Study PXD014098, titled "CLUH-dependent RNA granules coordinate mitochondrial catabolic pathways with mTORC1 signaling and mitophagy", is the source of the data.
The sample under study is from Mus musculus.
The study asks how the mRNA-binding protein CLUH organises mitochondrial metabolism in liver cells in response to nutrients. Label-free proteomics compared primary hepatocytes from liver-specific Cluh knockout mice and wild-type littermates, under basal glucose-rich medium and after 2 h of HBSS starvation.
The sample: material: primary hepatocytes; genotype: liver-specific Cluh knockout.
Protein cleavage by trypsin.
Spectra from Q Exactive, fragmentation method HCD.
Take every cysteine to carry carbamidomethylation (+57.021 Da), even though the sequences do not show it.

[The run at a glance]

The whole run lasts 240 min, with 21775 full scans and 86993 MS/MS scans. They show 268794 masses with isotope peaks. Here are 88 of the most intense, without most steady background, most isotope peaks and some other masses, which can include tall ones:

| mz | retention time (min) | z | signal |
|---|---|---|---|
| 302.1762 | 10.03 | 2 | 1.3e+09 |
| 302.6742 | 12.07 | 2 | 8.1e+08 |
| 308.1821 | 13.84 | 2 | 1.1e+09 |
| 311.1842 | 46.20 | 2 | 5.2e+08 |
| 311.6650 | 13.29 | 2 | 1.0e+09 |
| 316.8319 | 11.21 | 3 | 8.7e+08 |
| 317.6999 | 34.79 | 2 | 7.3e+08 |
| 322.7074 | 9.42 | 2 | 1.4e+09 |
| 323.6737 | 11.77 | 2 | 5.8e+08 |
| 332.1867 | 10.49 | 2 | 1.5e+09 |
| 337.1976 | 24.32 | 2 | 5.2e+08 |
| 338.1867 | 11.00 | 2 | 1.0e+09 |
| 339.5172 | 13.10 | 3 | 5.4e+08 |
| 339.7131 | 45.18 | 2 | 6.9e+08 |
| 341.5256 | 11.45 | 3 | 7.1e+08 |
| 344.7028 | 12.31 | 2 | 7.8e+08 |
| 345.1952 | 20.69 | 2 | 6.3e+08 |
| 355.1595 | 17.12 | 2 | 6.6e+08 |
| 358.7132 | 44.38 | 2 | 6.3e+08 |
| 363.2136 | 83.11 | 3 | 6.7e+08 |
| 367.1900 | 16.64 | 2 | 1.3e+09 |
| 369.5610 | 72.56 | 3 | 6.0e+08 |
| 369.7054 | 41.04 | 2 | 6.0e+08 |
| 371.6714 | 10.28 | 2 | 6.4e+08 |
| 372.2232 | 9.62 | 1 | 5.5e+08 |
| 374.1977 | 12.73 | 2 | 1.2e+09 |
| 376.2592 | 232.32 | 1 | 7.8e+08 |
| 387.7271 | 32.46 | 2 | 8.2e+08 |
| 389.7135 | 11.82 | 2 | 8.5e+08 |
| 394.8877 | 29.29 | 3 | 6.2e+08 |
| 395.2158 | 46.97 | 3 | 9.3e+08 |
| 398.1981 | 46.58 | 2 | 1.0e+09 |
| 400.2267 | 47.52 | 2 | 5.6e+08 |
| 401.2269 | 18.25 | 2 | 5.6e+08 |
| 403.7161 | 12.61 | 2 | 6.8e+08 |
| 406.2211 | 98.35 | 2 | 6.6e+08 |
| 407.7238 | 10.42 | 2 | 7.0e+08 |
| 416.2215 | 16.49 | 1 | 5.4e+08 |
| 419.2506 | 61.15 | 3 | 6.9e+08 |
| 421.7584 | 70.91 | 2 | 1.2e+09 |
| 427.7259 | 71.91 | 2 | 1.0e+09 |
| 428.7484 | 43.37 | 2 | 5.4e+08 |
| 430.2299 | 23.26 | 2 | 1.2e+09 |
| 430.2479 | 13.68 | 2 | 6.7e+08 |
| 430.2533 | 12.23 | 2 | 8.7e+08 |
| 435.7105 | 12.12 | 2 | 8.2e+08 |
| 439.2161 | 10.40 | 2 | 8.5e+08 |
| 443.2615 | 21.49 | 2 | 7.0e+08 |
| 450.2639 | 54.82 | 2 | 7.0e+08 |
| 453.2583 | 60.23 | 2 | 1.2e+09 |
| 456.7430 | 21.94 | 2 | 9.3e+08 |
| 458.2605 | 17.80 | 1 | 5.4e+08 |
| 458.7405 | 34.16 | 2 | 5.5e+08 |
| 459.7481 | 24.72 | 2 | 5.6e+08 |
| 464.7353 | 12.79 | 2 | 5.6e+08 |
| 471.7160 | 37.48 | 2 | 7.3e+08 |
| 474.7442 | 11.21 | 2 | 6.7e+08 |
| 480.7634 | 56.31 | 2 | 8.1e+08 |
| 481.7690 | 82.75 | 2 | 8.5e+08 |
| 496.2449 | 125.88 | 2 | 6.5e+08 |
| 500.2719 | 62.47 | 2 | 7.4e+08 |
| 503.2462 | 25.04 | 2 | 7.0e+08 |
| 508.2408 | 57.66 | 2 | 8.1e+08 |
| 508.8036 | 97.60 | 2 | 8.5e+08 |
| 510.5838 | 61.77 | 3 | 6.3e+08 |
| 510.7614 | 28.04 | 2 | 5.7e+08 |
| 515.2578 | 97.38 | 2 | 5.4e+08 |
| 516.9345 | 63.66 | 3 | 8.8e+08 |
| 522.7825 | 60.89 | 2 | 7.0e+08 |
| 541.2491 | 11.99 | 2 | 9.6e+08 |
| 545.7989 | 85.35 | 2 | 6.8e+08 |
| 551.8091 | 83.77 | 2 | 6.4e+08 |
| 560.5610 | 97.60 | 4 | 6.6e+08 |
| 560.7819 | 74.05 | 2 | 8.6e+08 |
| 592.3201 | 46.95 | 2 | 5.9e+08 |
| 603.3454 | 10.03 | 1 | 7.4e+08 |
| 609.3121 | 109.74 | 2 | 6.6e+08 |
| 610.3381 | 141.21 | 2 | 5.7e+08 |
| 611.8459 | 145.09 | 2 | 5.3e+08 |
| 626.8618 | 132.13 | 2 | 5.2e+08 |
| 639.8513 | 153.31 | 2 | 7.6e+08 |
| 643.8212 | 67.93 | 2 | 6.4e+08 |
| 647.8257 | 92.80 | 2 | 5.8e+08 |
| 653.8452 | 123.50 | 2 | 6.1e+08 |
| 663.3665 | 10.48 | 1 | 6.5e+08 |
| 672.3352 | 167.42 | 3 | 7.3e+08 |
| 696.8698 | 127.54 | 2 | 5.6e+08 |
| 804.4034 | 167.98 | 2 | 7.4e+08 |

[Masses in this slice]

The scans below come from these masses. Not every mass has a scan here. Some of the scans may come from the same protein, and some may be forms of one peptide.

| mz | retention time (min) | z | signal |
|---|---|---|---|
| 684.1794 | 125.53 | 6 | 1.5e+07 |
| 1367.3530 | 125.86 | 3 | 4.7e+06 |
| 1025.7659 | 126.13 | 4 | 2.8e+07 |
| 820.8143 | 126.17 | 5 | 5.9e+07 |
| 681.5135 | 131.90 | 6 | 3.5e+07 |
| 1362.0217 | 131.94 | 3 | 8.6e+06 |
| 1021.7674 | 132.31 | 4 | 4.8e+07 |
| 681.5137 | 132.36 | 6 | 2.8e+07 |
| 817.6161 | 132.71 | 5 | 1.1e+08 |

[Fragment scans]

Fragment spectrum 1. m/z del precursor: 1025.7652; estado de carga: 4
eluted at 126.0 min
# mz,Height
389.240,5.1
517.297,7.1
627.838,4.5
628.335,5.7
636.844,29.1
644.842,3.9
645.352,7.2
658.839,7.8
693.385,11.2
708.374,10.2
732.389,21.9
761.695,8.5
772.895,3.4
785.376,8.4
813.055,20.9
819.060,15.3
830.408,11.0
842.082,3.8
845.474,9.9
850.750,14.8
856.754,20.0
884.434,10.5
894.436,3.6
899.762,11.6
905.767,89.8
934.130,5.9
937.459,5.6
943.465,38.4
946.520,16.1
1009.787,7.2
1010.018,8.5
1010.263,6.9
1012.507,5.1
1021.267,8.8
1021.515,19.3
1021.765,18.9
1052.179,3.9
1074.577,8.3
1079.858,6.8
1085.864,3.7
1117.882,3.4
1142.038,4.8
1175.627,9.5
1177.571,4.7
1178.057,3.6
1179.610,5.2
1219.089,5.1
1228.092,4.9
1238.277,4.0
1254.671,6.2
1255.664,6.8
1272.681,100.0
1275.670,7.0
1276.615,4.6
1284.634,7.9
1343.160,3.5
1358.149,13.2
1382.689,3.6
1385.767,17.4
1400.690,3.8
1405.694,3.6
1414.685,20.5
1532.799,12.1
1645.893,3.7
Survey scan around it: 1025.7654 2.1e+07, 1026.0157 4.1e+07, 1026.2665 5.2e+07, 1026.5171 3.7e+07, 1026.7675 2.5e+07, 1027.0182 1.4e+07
Explained peaks:
1272.681  y12
905.767  b26+++
943.465  b27+++
636.844  y12++
732.389  y7
1414.685  b27++
856.754  b25+++
1021.515  prec-NH3++++
1021.765  prec-NH3++++ M+1
1385.767  y13
946.520  y9
819.060  b24+++
1358.149  b26++
1532.799  y14
693.385  y13++
830.408  b15++
708.374  b13++
845.474  y8
1175.627  y11
1021.267  prec-H2O++++
761.695  b22+++
785.376  b23+++
1074.577  y10
1284.634  b25++
658.839  b12++
645.352  y6
517.297  y5
1255.664  y12-NH3
1254.671  y12-H2O
628.335  y6-NH3
1179.610  b11
389.240  y3
1219.089  b24-H2O++
1012.507  b19++
1228.092  b24++
1142.038  b22++
1177.571  b23++
627.838  y12-H2O++
1052.179  b30+++
1085.864  b31+++
1645.893  y15
1405.694  b27-H2O++
894.436  b17++
1343.160  y26++
772.895  b14++
Likeliest peptide: EGRVISHAISEHVEDAGVHSGDATLM[Oxidation]LPTQTISQGAIEK
Match probability: 0.99
Alternatives: n/a
Source protein: Carbamoyl-phosphate synthase [ammonia], mitochondrial (Cps1, Q8C196)

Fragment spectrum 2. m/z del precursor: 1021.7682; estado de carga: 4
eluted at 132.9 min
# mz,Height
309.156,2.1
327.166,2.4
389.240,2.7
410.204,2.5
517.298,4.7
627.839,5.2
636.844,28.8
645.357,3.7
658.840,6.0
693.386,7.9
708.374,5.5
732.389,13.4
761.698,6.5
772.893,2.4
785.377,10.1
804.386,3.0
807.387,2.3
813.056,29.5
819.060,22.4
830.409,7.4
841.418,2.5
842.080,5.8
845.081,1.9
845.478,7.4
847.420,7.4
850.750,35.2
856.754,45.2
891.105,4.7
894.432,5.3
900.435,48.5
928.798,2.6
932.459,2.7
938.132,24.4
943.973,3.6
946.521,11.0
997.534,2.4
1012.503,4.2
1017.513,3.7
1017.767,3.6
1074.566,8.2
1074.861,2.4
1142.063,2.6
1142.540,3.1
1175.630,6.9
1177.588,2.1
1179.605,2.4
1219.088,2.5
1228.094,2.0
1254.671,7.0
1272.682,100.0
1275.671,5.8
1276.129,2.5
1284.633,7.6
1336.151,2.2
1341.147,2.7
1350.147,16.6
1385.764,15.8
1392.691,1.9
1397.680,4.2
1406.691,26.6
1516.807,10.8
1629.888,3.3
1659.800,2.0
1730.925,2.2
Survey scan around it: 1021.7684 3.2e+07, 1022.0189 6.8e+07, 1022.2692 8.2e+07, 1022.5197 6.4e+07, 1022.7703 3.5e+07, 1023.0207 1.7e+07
Against scan 1, the neutral mass is about 15.99 Da lighter. Recurring here: that scan's y7, y8, y9, y11, y12, y12++, y13 and y13++. Shifted by that mass, divided by the ion's charge: scan 1's b26++ to 1350.147, b26+++ to 900.435, b27++ to 1406.691, b27+++ to 938.132, y14 to 1516.807.
Explained peaks:
1272.682  y12
900.435  b26+++
856.754  b25+++
636.844  y12++
1406.691  b27++
938.132  b27+++
819.060  b24+++
1350.147  b26++
1385.764  y13
732.389  y7
946.521  y9
1516.807  y14
785.377  b23+++
693.386  y13++
1284.633  b25++
845.478  y8
830.409  b15++
1254.671  y12-H2O
1175.630  y11
761.698  b22+++
658.840  b12++
708.374  b13++
894.432  b17++
627.839  y12-H2O++
517.298  y5
1012.503  b19++
1397.680  b27-H2O++
1017.513  prec-NH3++++
645.357  y6
943.973  b18++
1017.767  prec-NH3++++ M+1
1629.888  y15
1341.147  b26-H2O++
389.240  y3
1219.088  b24-H2O++
1179.605  b11
772.893  b14++
327.166  internal PTQ
1730.925  y16
309.156  internal PTQ-H2O
1228.094  b24++
1659.800  b15
Likeliest peptide: EGRVISHAISEHVEDAGVHSGDATLMLPTQTISQGAIEK
Match probability: 0.99
Alternatives: n/a
Source protein: Carbamoyl-phosphate synthase [ammonia], mitochondrial (Cps1, Q8C196)

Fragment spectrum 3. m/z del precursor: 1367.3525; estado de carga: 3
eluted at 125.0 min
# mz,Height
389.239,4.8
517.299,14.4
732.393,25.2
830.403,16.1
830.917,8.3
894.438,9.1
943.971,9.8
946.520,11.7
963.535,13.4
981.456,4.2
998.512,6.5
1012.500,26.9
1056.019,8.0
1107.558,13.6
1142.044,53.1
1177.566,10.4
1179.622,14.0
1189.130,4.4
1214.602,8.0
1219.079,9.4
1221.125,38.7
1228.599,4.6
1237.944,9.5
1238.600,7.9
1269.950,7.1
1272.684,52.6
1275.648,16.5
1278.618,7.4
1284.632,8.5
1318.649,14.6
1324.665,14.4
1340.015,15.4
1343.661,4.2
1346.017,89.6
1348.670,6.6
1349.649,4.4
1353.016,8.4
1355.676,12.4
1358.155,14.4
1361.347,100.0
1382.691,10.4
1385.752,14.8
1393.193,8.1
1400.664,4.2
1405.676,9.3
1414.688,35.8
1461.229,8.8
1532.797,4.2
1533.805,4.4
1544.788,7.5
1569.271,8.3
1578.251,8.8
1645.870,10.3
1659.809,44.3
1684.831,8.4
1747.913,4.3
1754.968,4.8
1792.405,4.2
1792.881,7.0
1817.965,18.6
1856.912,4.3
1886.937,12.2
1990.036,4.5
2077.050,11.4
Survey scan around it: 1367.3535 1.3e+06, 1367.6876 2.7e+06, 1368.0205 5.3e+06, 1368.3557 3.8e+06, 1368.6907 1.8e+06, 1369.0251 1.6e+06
The same neutral mass as scan 1, in a different charge state. Recurring here: scan 1's y3, y5, y7, y9, y12, y13, y14 and y15.
Explained peaks:
1361.347  prec-H2O+++
1346.017  prec-CH4SO+++
1142.044  b22++
1272.684  y12
1659.809  b15
1221.125  y24++
1414.688  b27++
1012.500  b19++
732.393  y7
1817.965  y17
830.403  b15++
1385.752  y13
517.299  y5
1358.155  b26++
1179.622  b11
1107.558  y21++
963.535  b9
1886.937  b18
946.520  y9
2077.050  y20
1177.566  b23++
1645.870  y15
943.971  b18++
1219.079  b24-H2O++
1405.676  b27-H2O++
894.438  b17++
1461.229  y28++
1284.632  b25++
1684.831  b32++
1569.271  y30++
1056.019  b20++
1544.788  b14
1278.618  y25++
389.239  y3
1990.036  y19
1533.805  y14 M+1
1189.130  y24-CH4SO++
1349.649  b26-NH3++
1532.797  y14
1792.405  b34++
Likeliest peptide: EGRVISHAISEHVEDAGVHSGDATLM[Oxidation]LPTQTISQGAIEK
Match probability: 0.90
Alternatives: n/a
Source protein: Carbamoyl-phosphate synthase [ammonia], mitochondrial (Cps1, Q8C196)

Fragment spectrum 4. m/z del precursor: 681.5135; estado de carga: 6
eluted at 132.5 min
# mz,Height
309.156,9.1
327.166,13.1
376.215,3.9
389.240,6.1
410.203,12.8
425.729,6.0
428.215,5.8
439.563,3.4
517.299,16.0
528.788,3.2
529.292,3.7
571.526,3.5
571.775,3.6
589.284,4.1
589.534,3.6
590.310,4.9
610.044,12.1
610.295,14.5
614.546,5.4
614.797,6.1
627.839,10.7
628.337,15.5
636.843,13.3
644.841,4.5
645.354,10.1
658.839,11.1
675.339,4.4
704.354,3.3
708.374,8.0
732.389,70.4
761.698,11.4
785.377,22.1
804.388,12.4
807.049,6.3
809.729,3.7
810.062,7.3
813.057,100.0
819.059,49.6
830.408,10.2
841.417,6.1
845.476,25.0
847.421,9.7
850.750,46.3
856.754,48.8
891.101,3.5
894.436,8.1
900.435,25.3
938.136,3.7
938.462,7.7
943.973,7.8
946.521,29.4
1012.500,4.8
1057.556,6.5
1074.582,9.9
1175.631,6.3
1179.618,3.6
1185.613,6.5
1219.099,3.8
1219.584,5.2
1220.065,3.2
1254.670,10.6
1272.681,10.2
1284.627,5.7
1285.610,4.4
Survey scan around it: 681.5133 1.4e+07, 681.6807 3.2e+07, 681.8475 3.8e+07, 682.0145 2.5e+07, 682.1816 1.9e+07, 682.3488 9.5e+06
Same neutral mass as scan 2, in a different charge state and at about the same time. The peaks in common include scan 2's y5, y6, y7, y8, y9, y11, y12 and y12++.
Explained peaks:
732.389  y7
819.059  b24+++
856.754  b25+++
946.521  y9
900.435  b26+++
845.476  y8
785.377  b23+++
517.299  y5
628.337  y6-NH3
636.843  y12++
327.166  internal PTQ
761.698  b22+++
658.839  b12++
627.839  y12-H2O++
1254.670  y12-H2O
830.408  b15++
1272.681  y12
645.354  y6
1074.582  y10
847.421  y25+++
309.156  internal PTQ-H2O
894.436  b17++
708.374  b13++
943.973  b18++
938.462  b27+++ M+1
1057.556  y10-NH3
1175.631  y11
389.240  y3
425.729  b8++
428.215  internal PTQT
1284.627  b25++
590.310  b11++
1012.500  b19++
675.339  b19+++
938.136  b27+++
529.292  y10-H2O++ M+1
1179.618  b11
439.563  b12+++
704.354  b20+++
528.788  y10-H2O++
Likeliest peptide: EGRVISHAISEHVEDAGVHSGDATLMLPTQTISQGAIEK
Match probability: 0.99
Alternatives: n/a
Source protein: Carbamoyl-phosphate synthase [ammonia], mitochondrial (Cps1, Q8C196)

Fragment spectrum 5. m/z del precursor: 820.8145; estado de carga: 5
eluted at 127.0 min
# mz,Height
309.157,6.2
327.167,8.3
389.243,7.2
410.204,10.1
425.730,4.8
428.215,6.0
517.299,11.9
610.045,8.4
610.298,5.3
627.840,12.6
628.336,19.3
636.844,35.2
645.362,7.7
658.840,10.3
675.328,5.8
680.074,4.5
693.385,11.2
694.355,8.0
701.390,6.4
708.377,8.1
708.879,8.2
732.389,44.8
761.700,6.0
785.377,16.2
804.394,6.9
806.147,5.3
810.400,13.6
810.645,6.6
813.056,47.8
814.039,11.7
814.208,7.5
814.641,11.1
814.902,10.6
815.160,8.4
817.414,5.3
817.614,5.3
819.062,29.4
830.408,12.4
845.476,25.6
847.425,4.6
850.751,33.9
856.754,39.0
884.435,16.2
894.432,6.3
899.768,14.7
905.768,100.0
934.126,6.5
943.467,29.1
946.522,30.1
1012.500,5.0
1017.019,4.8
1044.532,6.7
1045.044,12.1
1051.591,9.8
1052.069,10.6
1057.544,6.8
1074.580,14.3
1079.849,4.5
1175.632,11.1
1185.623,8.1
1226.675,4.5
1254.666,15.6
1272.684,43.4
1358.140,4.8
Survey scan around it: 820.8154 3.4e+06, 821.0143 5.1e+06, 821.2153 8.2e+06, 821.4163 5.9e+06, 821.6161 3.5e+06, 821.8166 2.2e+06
The same neutral mass as scan 3, in a different charge state, but 2 min later. Shared peaks include scan 3's b17++, b19++, b26++, y3, y5, y7, y9 and y12.
Explained peaks:
905.768  b26+++
732.389  y7
1272.684  y12
856.754  b25+++
636.844  y12++
946.522  y9
819.062  b24+++
943.467  b27+++
845.476  y8
628.336  y6-NH3
785.377  b23+++
1254.666  y12-H2O
1074.580  y10
627.840  y12-H2O++
830.408  b15++
517.299  y5
693.385  y13++
1175.632  y11
658.840  b12++
327.167  internal PTQ
708.879  b13++ M+1
1185.623  y23++
708.377  b13++
645.362  y6
389.243  y3
1057.544  y10-NH3
894.432  b17++
309.157  internal PTQ-H2O
428.215  internal PTQT
761.700  b22+++
675.328  b19+++
817.414  prec-NH3^5
817.614  prec-NH3^5 M+1
1012.500  b19++
425.730  b8++
1358.140  b26++
Likeliest peptide: EGRVISHAISEHVEDAGVHSGDATLM[Oxidation]LPTQTISQGAIEK
Match probability: 0.99
Alternatives: n/a
Source protein: Carbamoyl-phosphate synthase [ammonia], mitochondrial (Cps1, Q8C196)

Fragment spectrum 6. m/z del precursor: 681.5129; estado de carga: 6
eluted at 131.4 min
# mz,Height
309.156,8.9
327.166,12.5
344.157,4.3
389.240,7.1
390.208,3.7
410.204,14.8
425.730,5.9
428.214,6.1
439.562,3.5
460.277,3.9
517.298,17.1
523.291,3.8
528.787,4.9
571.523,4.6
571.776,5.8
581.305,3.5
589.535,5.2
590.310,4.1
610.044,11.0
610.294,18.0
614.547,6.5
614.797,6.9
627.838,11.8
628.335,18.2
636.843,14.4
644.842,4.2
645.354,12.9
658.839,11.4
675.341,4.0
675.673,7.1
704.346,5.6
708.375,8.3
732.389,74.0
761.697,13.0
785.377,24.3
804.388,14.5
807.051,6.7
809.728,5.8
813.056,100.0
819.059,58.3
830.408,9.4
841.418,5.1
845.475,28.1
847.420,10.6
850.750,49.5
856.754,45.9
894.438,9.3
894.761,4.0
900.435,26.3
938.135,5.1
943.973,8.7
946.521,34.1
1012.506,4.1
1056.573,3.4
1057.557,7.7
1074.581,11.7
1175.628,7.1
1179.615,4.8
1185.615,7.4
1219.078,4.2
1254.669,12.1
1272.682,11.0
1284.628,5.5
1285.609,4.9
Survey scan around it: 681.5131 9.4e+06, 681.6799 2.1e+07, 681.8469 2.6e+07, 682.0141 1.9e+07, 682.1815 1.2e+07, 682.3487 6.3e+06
The same precursor as scan 4. The peaks in common include that scan's y7, y8, y9, y10, y11, y12, y12++ and y25+++.
Explained peaks:
732.389  y7
819.059  b24+++
856.754  b25+++
946.521  y9
845.475  y8
900.435  b26+++
785.377  b23+++
628.335  y6-NH3
517.298  y5
636.843  y12++
761.697  b22+++
645.354  y6
327.166  internal PTQ
1254.669  y12-H2O
627.838  y12-H2O++
1074.581  y10
658.839  b12++
1272.682  y12
847.420  y25+++
830.408  b15++
894.438  b17++
309.156  internal PTQ-H2O
943.973  b18++
708.375  b13++
1057.557  y10-NH3
389.240  y3
675.673  b19+++ M+1
1175.628  y11
428.214  internal PTQT
425.730  b8++
704.346  b20+++
1284.628  b25++
938.135  b27+++
528.787  y10-H2O++
1179.615  b11
344.157  internal SQGA
1219.078  b24-H2O++
590.310  b11++
1012.506  b19++
675.341  b19+++
460.277  y4
390.208  b7++
439.562  b12+++
581.305  b11-H2O++
1056.573  y10-H2O
Likeliest peptide: EGRVISHAISEHVEDAGVHSGDATLMLPTQTISQGAIEK
Match probability: 0.99
Alternatives: n/a
Source protein: Carbamoyl-phosphate synthase [ammonia], mitochondrial (Cps1, Q8C196)

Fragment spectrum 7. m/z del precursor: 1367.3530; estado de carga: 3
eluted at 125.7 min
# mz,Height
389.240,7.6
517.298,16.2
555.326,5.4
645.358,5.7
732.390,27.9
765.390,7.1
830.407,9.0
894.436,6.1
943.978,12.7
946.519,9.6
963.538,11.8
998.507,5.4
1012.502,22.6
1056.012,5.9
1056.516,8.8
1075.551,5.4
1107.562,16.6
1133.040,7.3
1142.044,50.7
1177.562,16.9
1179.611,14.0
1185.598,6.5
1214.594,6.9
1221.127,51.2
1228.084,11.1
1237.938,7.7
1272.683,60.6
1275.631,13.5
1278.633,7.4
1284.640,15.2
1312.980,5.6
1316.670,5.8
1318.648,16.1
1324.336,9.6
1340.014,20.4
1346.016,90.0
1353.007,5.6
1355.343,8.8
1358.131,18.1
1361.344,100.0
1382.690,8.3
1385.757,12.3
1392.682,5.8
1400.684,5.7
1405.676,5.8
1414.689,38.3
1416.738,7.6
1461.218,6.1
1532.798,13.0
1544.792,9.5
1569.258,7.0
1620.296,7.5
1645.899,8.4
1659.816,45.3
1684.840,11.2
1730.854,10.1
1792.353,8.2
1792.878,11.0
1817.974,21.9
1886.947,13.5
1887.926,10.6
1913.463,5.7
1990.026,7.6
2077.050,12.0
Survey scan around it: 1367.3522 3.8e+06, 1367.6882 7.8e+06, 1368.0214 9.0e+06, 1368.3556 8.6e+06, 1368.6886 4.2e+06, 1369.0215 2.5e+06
The same neutral mass as scan 5, in a different charge state. The peaks in common include that scan's b26++, y3, y5, y6, y7, y9, y12 and y23++.
Explained peaks:
1361.344  prec-H2O+++
1346.016  prec-CH4SO+++
1272.683  y12
1221.127  y24++
1142.044  b22++
1659.816  b15
1414.689  b27++
732.390  y7
1012.502  b19++
1817.974  y17
1358.131  b26++
1177.562  b23++
1107.562  y21++
517.298  y5
1284.640  b25++
1179.611  b11
1886.947  b18
1275.631  b25-H2O++
1532.798  y14
943.978  b18++
1385.757  y13
2077.050  y20
963.538  b9
1684.840  b32++
1228.084  b24++
1730.854  b16
1324.336  y38+++
946.519  y9
1544.792  b14
830.407  b15++
1056.516  b20++ M+1
1645.899  y15
1792.353  b34++
1990.026  y19
389.240  y3
1278.633  y25++
1133.040  b22-H2O++
1569.258  y30++
1185.598  y23++
1461.218  y28++
894.436  b17++
1056.012  b20++
1405.676  b27-H2O++
1392.682  y27++
1316.670  b12
645.358  y6
555.326  b5
Likeliest peptide: EGRVISHAISEHVEDAGVHSGDATLM[Oxidation]LPTQTISQGAIEK
Match probability: 0.98
Alternatives: n/a
Source protein: Carbamoyl-phosphate synthase [ammonia], mitochondrial (Cps1, Q8C196)

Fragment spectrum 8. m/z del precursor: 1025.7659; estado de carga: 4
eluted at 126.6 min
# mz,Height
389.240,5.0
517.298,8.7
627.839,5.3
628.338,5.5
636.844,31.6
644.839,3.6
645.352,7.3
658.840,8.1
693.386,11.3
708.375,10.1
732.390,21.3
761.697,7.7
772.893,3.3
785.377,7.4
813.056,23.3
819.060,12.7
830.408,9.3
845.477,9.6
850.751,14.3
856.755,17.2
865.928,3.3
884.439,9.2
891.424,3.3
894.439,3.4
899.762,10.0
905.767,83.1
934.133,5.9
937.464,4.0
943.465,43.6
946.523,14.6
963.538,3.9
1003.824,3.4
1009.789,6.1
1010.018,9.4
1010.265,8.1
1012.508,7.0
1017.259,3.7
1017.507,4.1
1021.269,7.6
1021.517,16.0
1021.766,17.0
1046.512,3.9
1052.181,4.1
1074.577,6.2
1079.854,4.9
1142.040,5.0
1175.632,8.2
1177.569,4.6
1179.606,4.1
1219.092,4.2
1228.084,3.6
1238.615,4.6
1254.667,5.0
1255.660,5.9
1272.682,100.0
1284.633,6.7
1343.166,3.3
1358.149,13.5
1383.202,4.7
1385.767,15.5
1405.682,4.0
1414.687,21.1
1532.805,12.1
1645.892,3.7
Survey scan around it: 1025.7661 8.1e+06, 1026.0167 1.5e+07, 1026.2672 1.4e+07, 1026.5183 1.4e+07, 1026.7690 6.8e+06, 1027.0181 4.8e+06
The same neutral mass as scan 3, in a different charge state, but 2 min later. The peaks in common include that scan's y3, y5, y7, y9, y12, y13, y14 and y15.
Explained peaks:
1272.682  y12
905.767  b26+++
943.465  b27+++
636.844  y12++
732.390  y7
1414.687  b27++
856.755  b25+++
1021.766  prec-NH3++++ M+1
1021.517  prec-NH3++++
1385.767  y13
946.523  y9
1358.149  b26++
819.060  b24+++
1532.805  y14
693.386  y13++
708.375  b13++
845.477  y8
830.408  b15++
517.298  y5
1175.632  y11
658.840  b12++
761.697  b22+++
1021.269  prec-H2O++++
785.377  b23+++
645.352  y6
1012.508  b19++
1284.633  b25++
1074.577  y10
1255.660  y12-NH3
628.338  y6-NH3
627.839  y12-H2O++
1254.667  y12-H2O
389.240  y3
1142.040  b22++
1177.569  b23++
1219.092  b24-H2O++
1052.181  b30+++
1179.606  b11
1017.507  y29+++
1405.682  b27-H2O++
963.538  b9
1046.512  y30+++
1645.892  y15
1228.084  b24++
894.439  b17++
865.928  b16++
1343.166  y26++
772.893  b14++
Likeliest peptide: EGRVISHAISEHVEDAGVHSGDATLM[Oxidation]LPTQTISQGAIEK
Match probability: 0.99
Alternatives: n/a
Source protein: Carbamoyl-phosphate synthase [ammonia], mitochondrial (Cps1, Q8C196)

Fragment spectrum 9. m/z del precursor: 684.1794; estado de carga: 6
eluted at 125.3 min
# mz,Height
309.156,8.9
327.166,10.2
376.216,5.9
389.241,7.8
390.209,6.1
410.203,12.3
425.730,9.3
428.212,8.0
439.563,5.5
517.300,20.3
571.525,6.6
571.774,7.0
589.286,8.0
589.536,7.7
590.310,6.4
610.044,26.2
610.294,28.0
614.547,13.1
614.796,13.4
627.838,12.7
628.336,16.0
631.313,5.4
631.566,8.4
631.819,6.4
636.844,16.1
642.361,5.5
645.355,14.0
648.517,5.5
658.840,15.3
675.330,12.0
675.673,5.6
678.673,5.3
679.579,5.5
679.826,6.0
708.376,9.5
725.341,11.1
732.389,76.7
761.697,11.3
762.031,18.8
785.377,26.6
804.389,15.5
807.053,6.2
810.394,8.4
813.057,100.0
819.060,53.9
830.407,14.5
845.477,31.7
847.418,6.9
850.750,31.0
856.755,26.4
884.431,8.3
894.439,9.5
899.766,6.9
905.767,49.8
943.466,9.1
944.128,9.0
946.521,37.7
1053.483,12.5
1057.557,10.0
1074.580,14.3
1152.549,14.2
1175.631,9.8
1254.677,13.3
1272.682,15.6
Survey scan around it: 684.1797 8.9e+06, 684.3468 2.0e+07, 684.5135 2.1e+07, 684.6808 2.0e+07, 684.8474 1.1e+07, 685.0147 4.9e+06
Same neutral mass as scan 1, in a different charge state. Recurring here: scan 1's y6, y7, y8, y9, y10, y11, y12 and y12++.
Explained peaks:
732.389  y7
819.060  b24+++
905.767  b26+++
946.521  y9
845.477  y8
785.377  b23+++
856.755  b25+++
517.300  y5
762.031  b22+++ M+1
636.844  y12++
628.336  y6-NH3
1272.682  y12
658.840  b12++
830.407  b15++
1074.580  y10
645.355  y6
1254.677  y12-H2O
627.838  y12-H2O++
761.697  b22+++
327.166  internal PTQ
1057.557  y10-NH3
1175.631  y11
894.439  b17++
708.376  b13++
425.730  b8++
943.466  b27+++
309.156  internal PTQ-H2O
428.212  internal PTQT
389.241  y3
590.310  b11++
390.209  b7++
439.563  b12+++
642.361  b6
Likeliest peptide: EGRVISHAISEHVEDAGVHSGDATLM[Oxidation]LPTQTISQGAIEK
Match probability: 0.99
Alternatives: n/a
Source protein: Carbamoyl-phosphate synthase [ammonia], mitochondrial (Cps1, Q8C196)

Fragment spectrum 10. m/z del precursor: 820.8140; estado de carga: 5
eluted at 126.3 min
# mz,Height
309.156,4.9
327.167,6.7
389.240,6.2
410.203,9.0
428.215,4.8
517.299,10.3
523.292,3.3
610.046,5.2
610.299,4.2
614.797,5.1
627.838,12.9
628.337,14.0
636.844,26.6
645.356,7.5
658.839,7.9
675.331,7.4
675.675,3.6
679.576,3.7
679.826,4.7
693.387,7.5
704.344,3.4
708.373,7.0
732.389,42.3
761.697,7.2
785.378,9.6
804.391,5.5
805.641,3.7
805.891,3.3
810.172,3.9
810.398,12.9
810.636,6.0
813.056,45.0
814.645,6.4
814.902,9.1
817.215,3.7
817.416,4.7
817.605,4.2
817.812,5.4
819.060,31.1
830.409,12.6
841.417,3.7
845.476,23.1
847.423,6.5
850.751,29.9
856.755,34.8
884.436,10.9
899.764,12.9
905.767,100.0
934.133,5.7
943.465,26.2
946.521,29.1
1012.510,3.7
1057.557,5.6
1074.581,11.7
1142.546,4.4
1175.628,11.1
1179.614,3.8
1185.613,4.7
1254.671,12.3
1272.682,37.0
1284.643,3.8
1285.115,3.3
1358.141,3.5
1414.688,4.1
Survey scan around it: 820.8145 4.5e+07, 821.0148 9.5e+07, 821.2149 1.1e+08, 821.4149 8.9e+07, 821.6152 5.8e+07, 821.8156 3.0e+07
The same neutral mass as scan 8, in a different charge state and at about the same time. Shared peaks include scan 8's y7, y8, y9, y10, y11, y12, y12++ and y13++.
Explained peaks:
905.767  b26+++
732.389  y7
1272.682  y12
856.755  b25+++
819.060  b24+++
946.521  y9
636.844  y12++
943.465  b27+++
845.476  y8
628.337  y6-NH3
627.838  y12-H2O++
830.409  b15++
1254.671  y12-H2O
1074.581  y10
1175.628  y11
517.299  y5
785.378  b23+++
658.839  b12++
693.387  y13++
645.356  y6
761.697  b22+++
708.373  b13++
327.167  internal PTQ
389.240  y3
1057.557  y10-NH3
309.156  internal PTQ-H2O
428.215  internal PTQT
1185.613  y23++
817.416  prec-NH3^5
1414.688  b27++
1179.614  b11
1012.510  b19++
817.215  prec-H2O^5
1358.141  b26++
704.344  b20+++
Likeliest peptide: EGRVISHAISEHVEDAGVHSGDATLM[Oxidation]LPTQTISQGAIEK
Match probability: 0.99
Alternatives: n/a
Source protein: Carbamoyl-phosphate synthase [ammonia], mitochondrial (Cps1, Q8C196)

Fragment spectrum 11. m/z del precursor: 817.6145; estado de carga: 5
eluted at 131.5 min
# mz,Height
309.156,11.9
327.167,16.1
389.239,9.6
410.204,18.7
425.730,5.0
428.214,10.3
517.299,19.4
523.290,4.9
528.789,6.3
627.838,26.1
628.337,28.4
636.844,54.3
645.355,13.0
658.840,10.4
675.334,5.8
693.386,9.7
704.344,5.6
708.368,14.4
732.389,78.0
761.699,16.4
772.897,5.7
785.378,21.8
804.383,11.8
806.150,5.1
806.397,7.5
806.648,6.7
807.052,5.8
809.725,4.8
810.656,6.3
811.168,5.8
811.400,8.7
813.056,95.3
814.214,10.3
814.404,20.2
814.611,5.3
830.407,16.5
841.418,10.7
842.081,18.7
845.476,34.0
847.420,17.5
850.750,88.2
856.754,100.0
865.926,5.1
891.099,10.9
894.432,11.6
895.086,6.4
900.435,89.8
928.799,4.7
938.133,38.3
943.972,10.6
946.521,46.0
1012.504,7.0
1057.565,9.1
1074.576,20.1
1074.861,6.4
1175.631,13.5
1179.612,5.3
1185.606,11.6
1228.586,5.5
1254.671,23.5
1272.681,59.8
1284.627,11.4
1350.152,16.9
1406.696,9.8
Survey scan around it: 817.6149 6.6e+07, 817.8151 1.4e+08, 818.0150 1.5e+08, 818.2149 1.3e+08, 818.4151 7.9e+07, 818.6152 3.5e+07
The same neutral mass as scan 4, at another charge. Recurring here: scan 4's y7, y8, y9, y10, y11, y12, y12++ and y25+++.
Explained peaks:
856.754  b25+++
900.435  b26+++
732.389  y7
1272.681  y12
636.844  y12++
946.521  y9
938.133  b27+++
845.476  y8
628.337  y6-NH3
627.838  y12-H2O++
1254.671  y12-H2O
785.378  b23+++
1074.576  y10
517.299  y5
847.420  y25+++
1350.152  b26++
830.407  b15++
761.699  b22+++
327.167  internal PTQ
708.368  b13++
1175.631  y11
645.355  y6
309.156  internal PTQ-H2O
894.432  b17++
1284.627  b25++
943.972  b18++
658.840  b12++
814.214  prec-NH3^5
428.214  internal PTQT
1406.696  b27++
693.386  y13++
389.239  y3
1057.565  y10-NH3
1012.504  b19++
528.789  y10-H2O++
675.334  b19+++
772.897  b14++
704.344  b20+++
1179.612  b11
865.926  b16++
425.730  b8++
Likeliest peptide: EGRVISHAISEHVEDAGVHSGDATLMLPTQTISQGAIEK
Match probability: 0.99
Alternatives: n/a
Source protein: Carbamoyl-phosphate synthase [ammonia], mitochondrial (Cps1, Q8C196)

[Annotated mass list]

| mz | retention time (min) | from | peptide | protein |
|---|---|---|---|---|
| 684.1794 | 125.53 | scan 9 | EGRVISHAISEHVEDAGVHSGDATLM[Oxidation]LPTQTISQGAIEK | Cps1 |
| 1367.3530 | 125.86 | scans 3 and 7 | EGRVISHAISEHVEDAGVHSGDATLM[Oxidation]LPTQTISQGAIEK | Cps1 |
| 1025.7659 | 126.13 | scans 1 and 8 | EGRVISHAISEHVEDAGVHSGDATLM[Oxidation]LPTQTISQGAIEK | Cps1 |
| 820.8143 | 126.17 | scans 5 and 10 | EGRVISHAISEHVEDAGVHSGDATLM[Oxidation]LPTQTISQGAIEK | Cps1 |
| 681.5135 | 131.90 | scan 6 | EGRVISHAISEHVEDAGVHSGDATLMLPTQTISQGAIEK | Cps1 |
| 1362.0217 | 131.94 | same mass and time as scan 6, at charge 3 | EGRVISHAISEHVEDAGVHSGDATLMLPTQTISQGAIEK | Cps1 |
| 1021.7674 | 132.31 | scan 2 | EGRVISHAISEHVEDAGVHSGDATLMLPTQTISQGAIEK | Cps1 |
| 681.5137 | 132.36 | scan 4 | EGRVISHAISEHVEDAGVHSGDATLMLPTQTISQGAIEK | Cps1 |
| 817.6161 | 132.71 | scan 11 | EGRVISHAISEHVEDAGVHSGDATLMLPTQTISQGAIEK | Cps1 |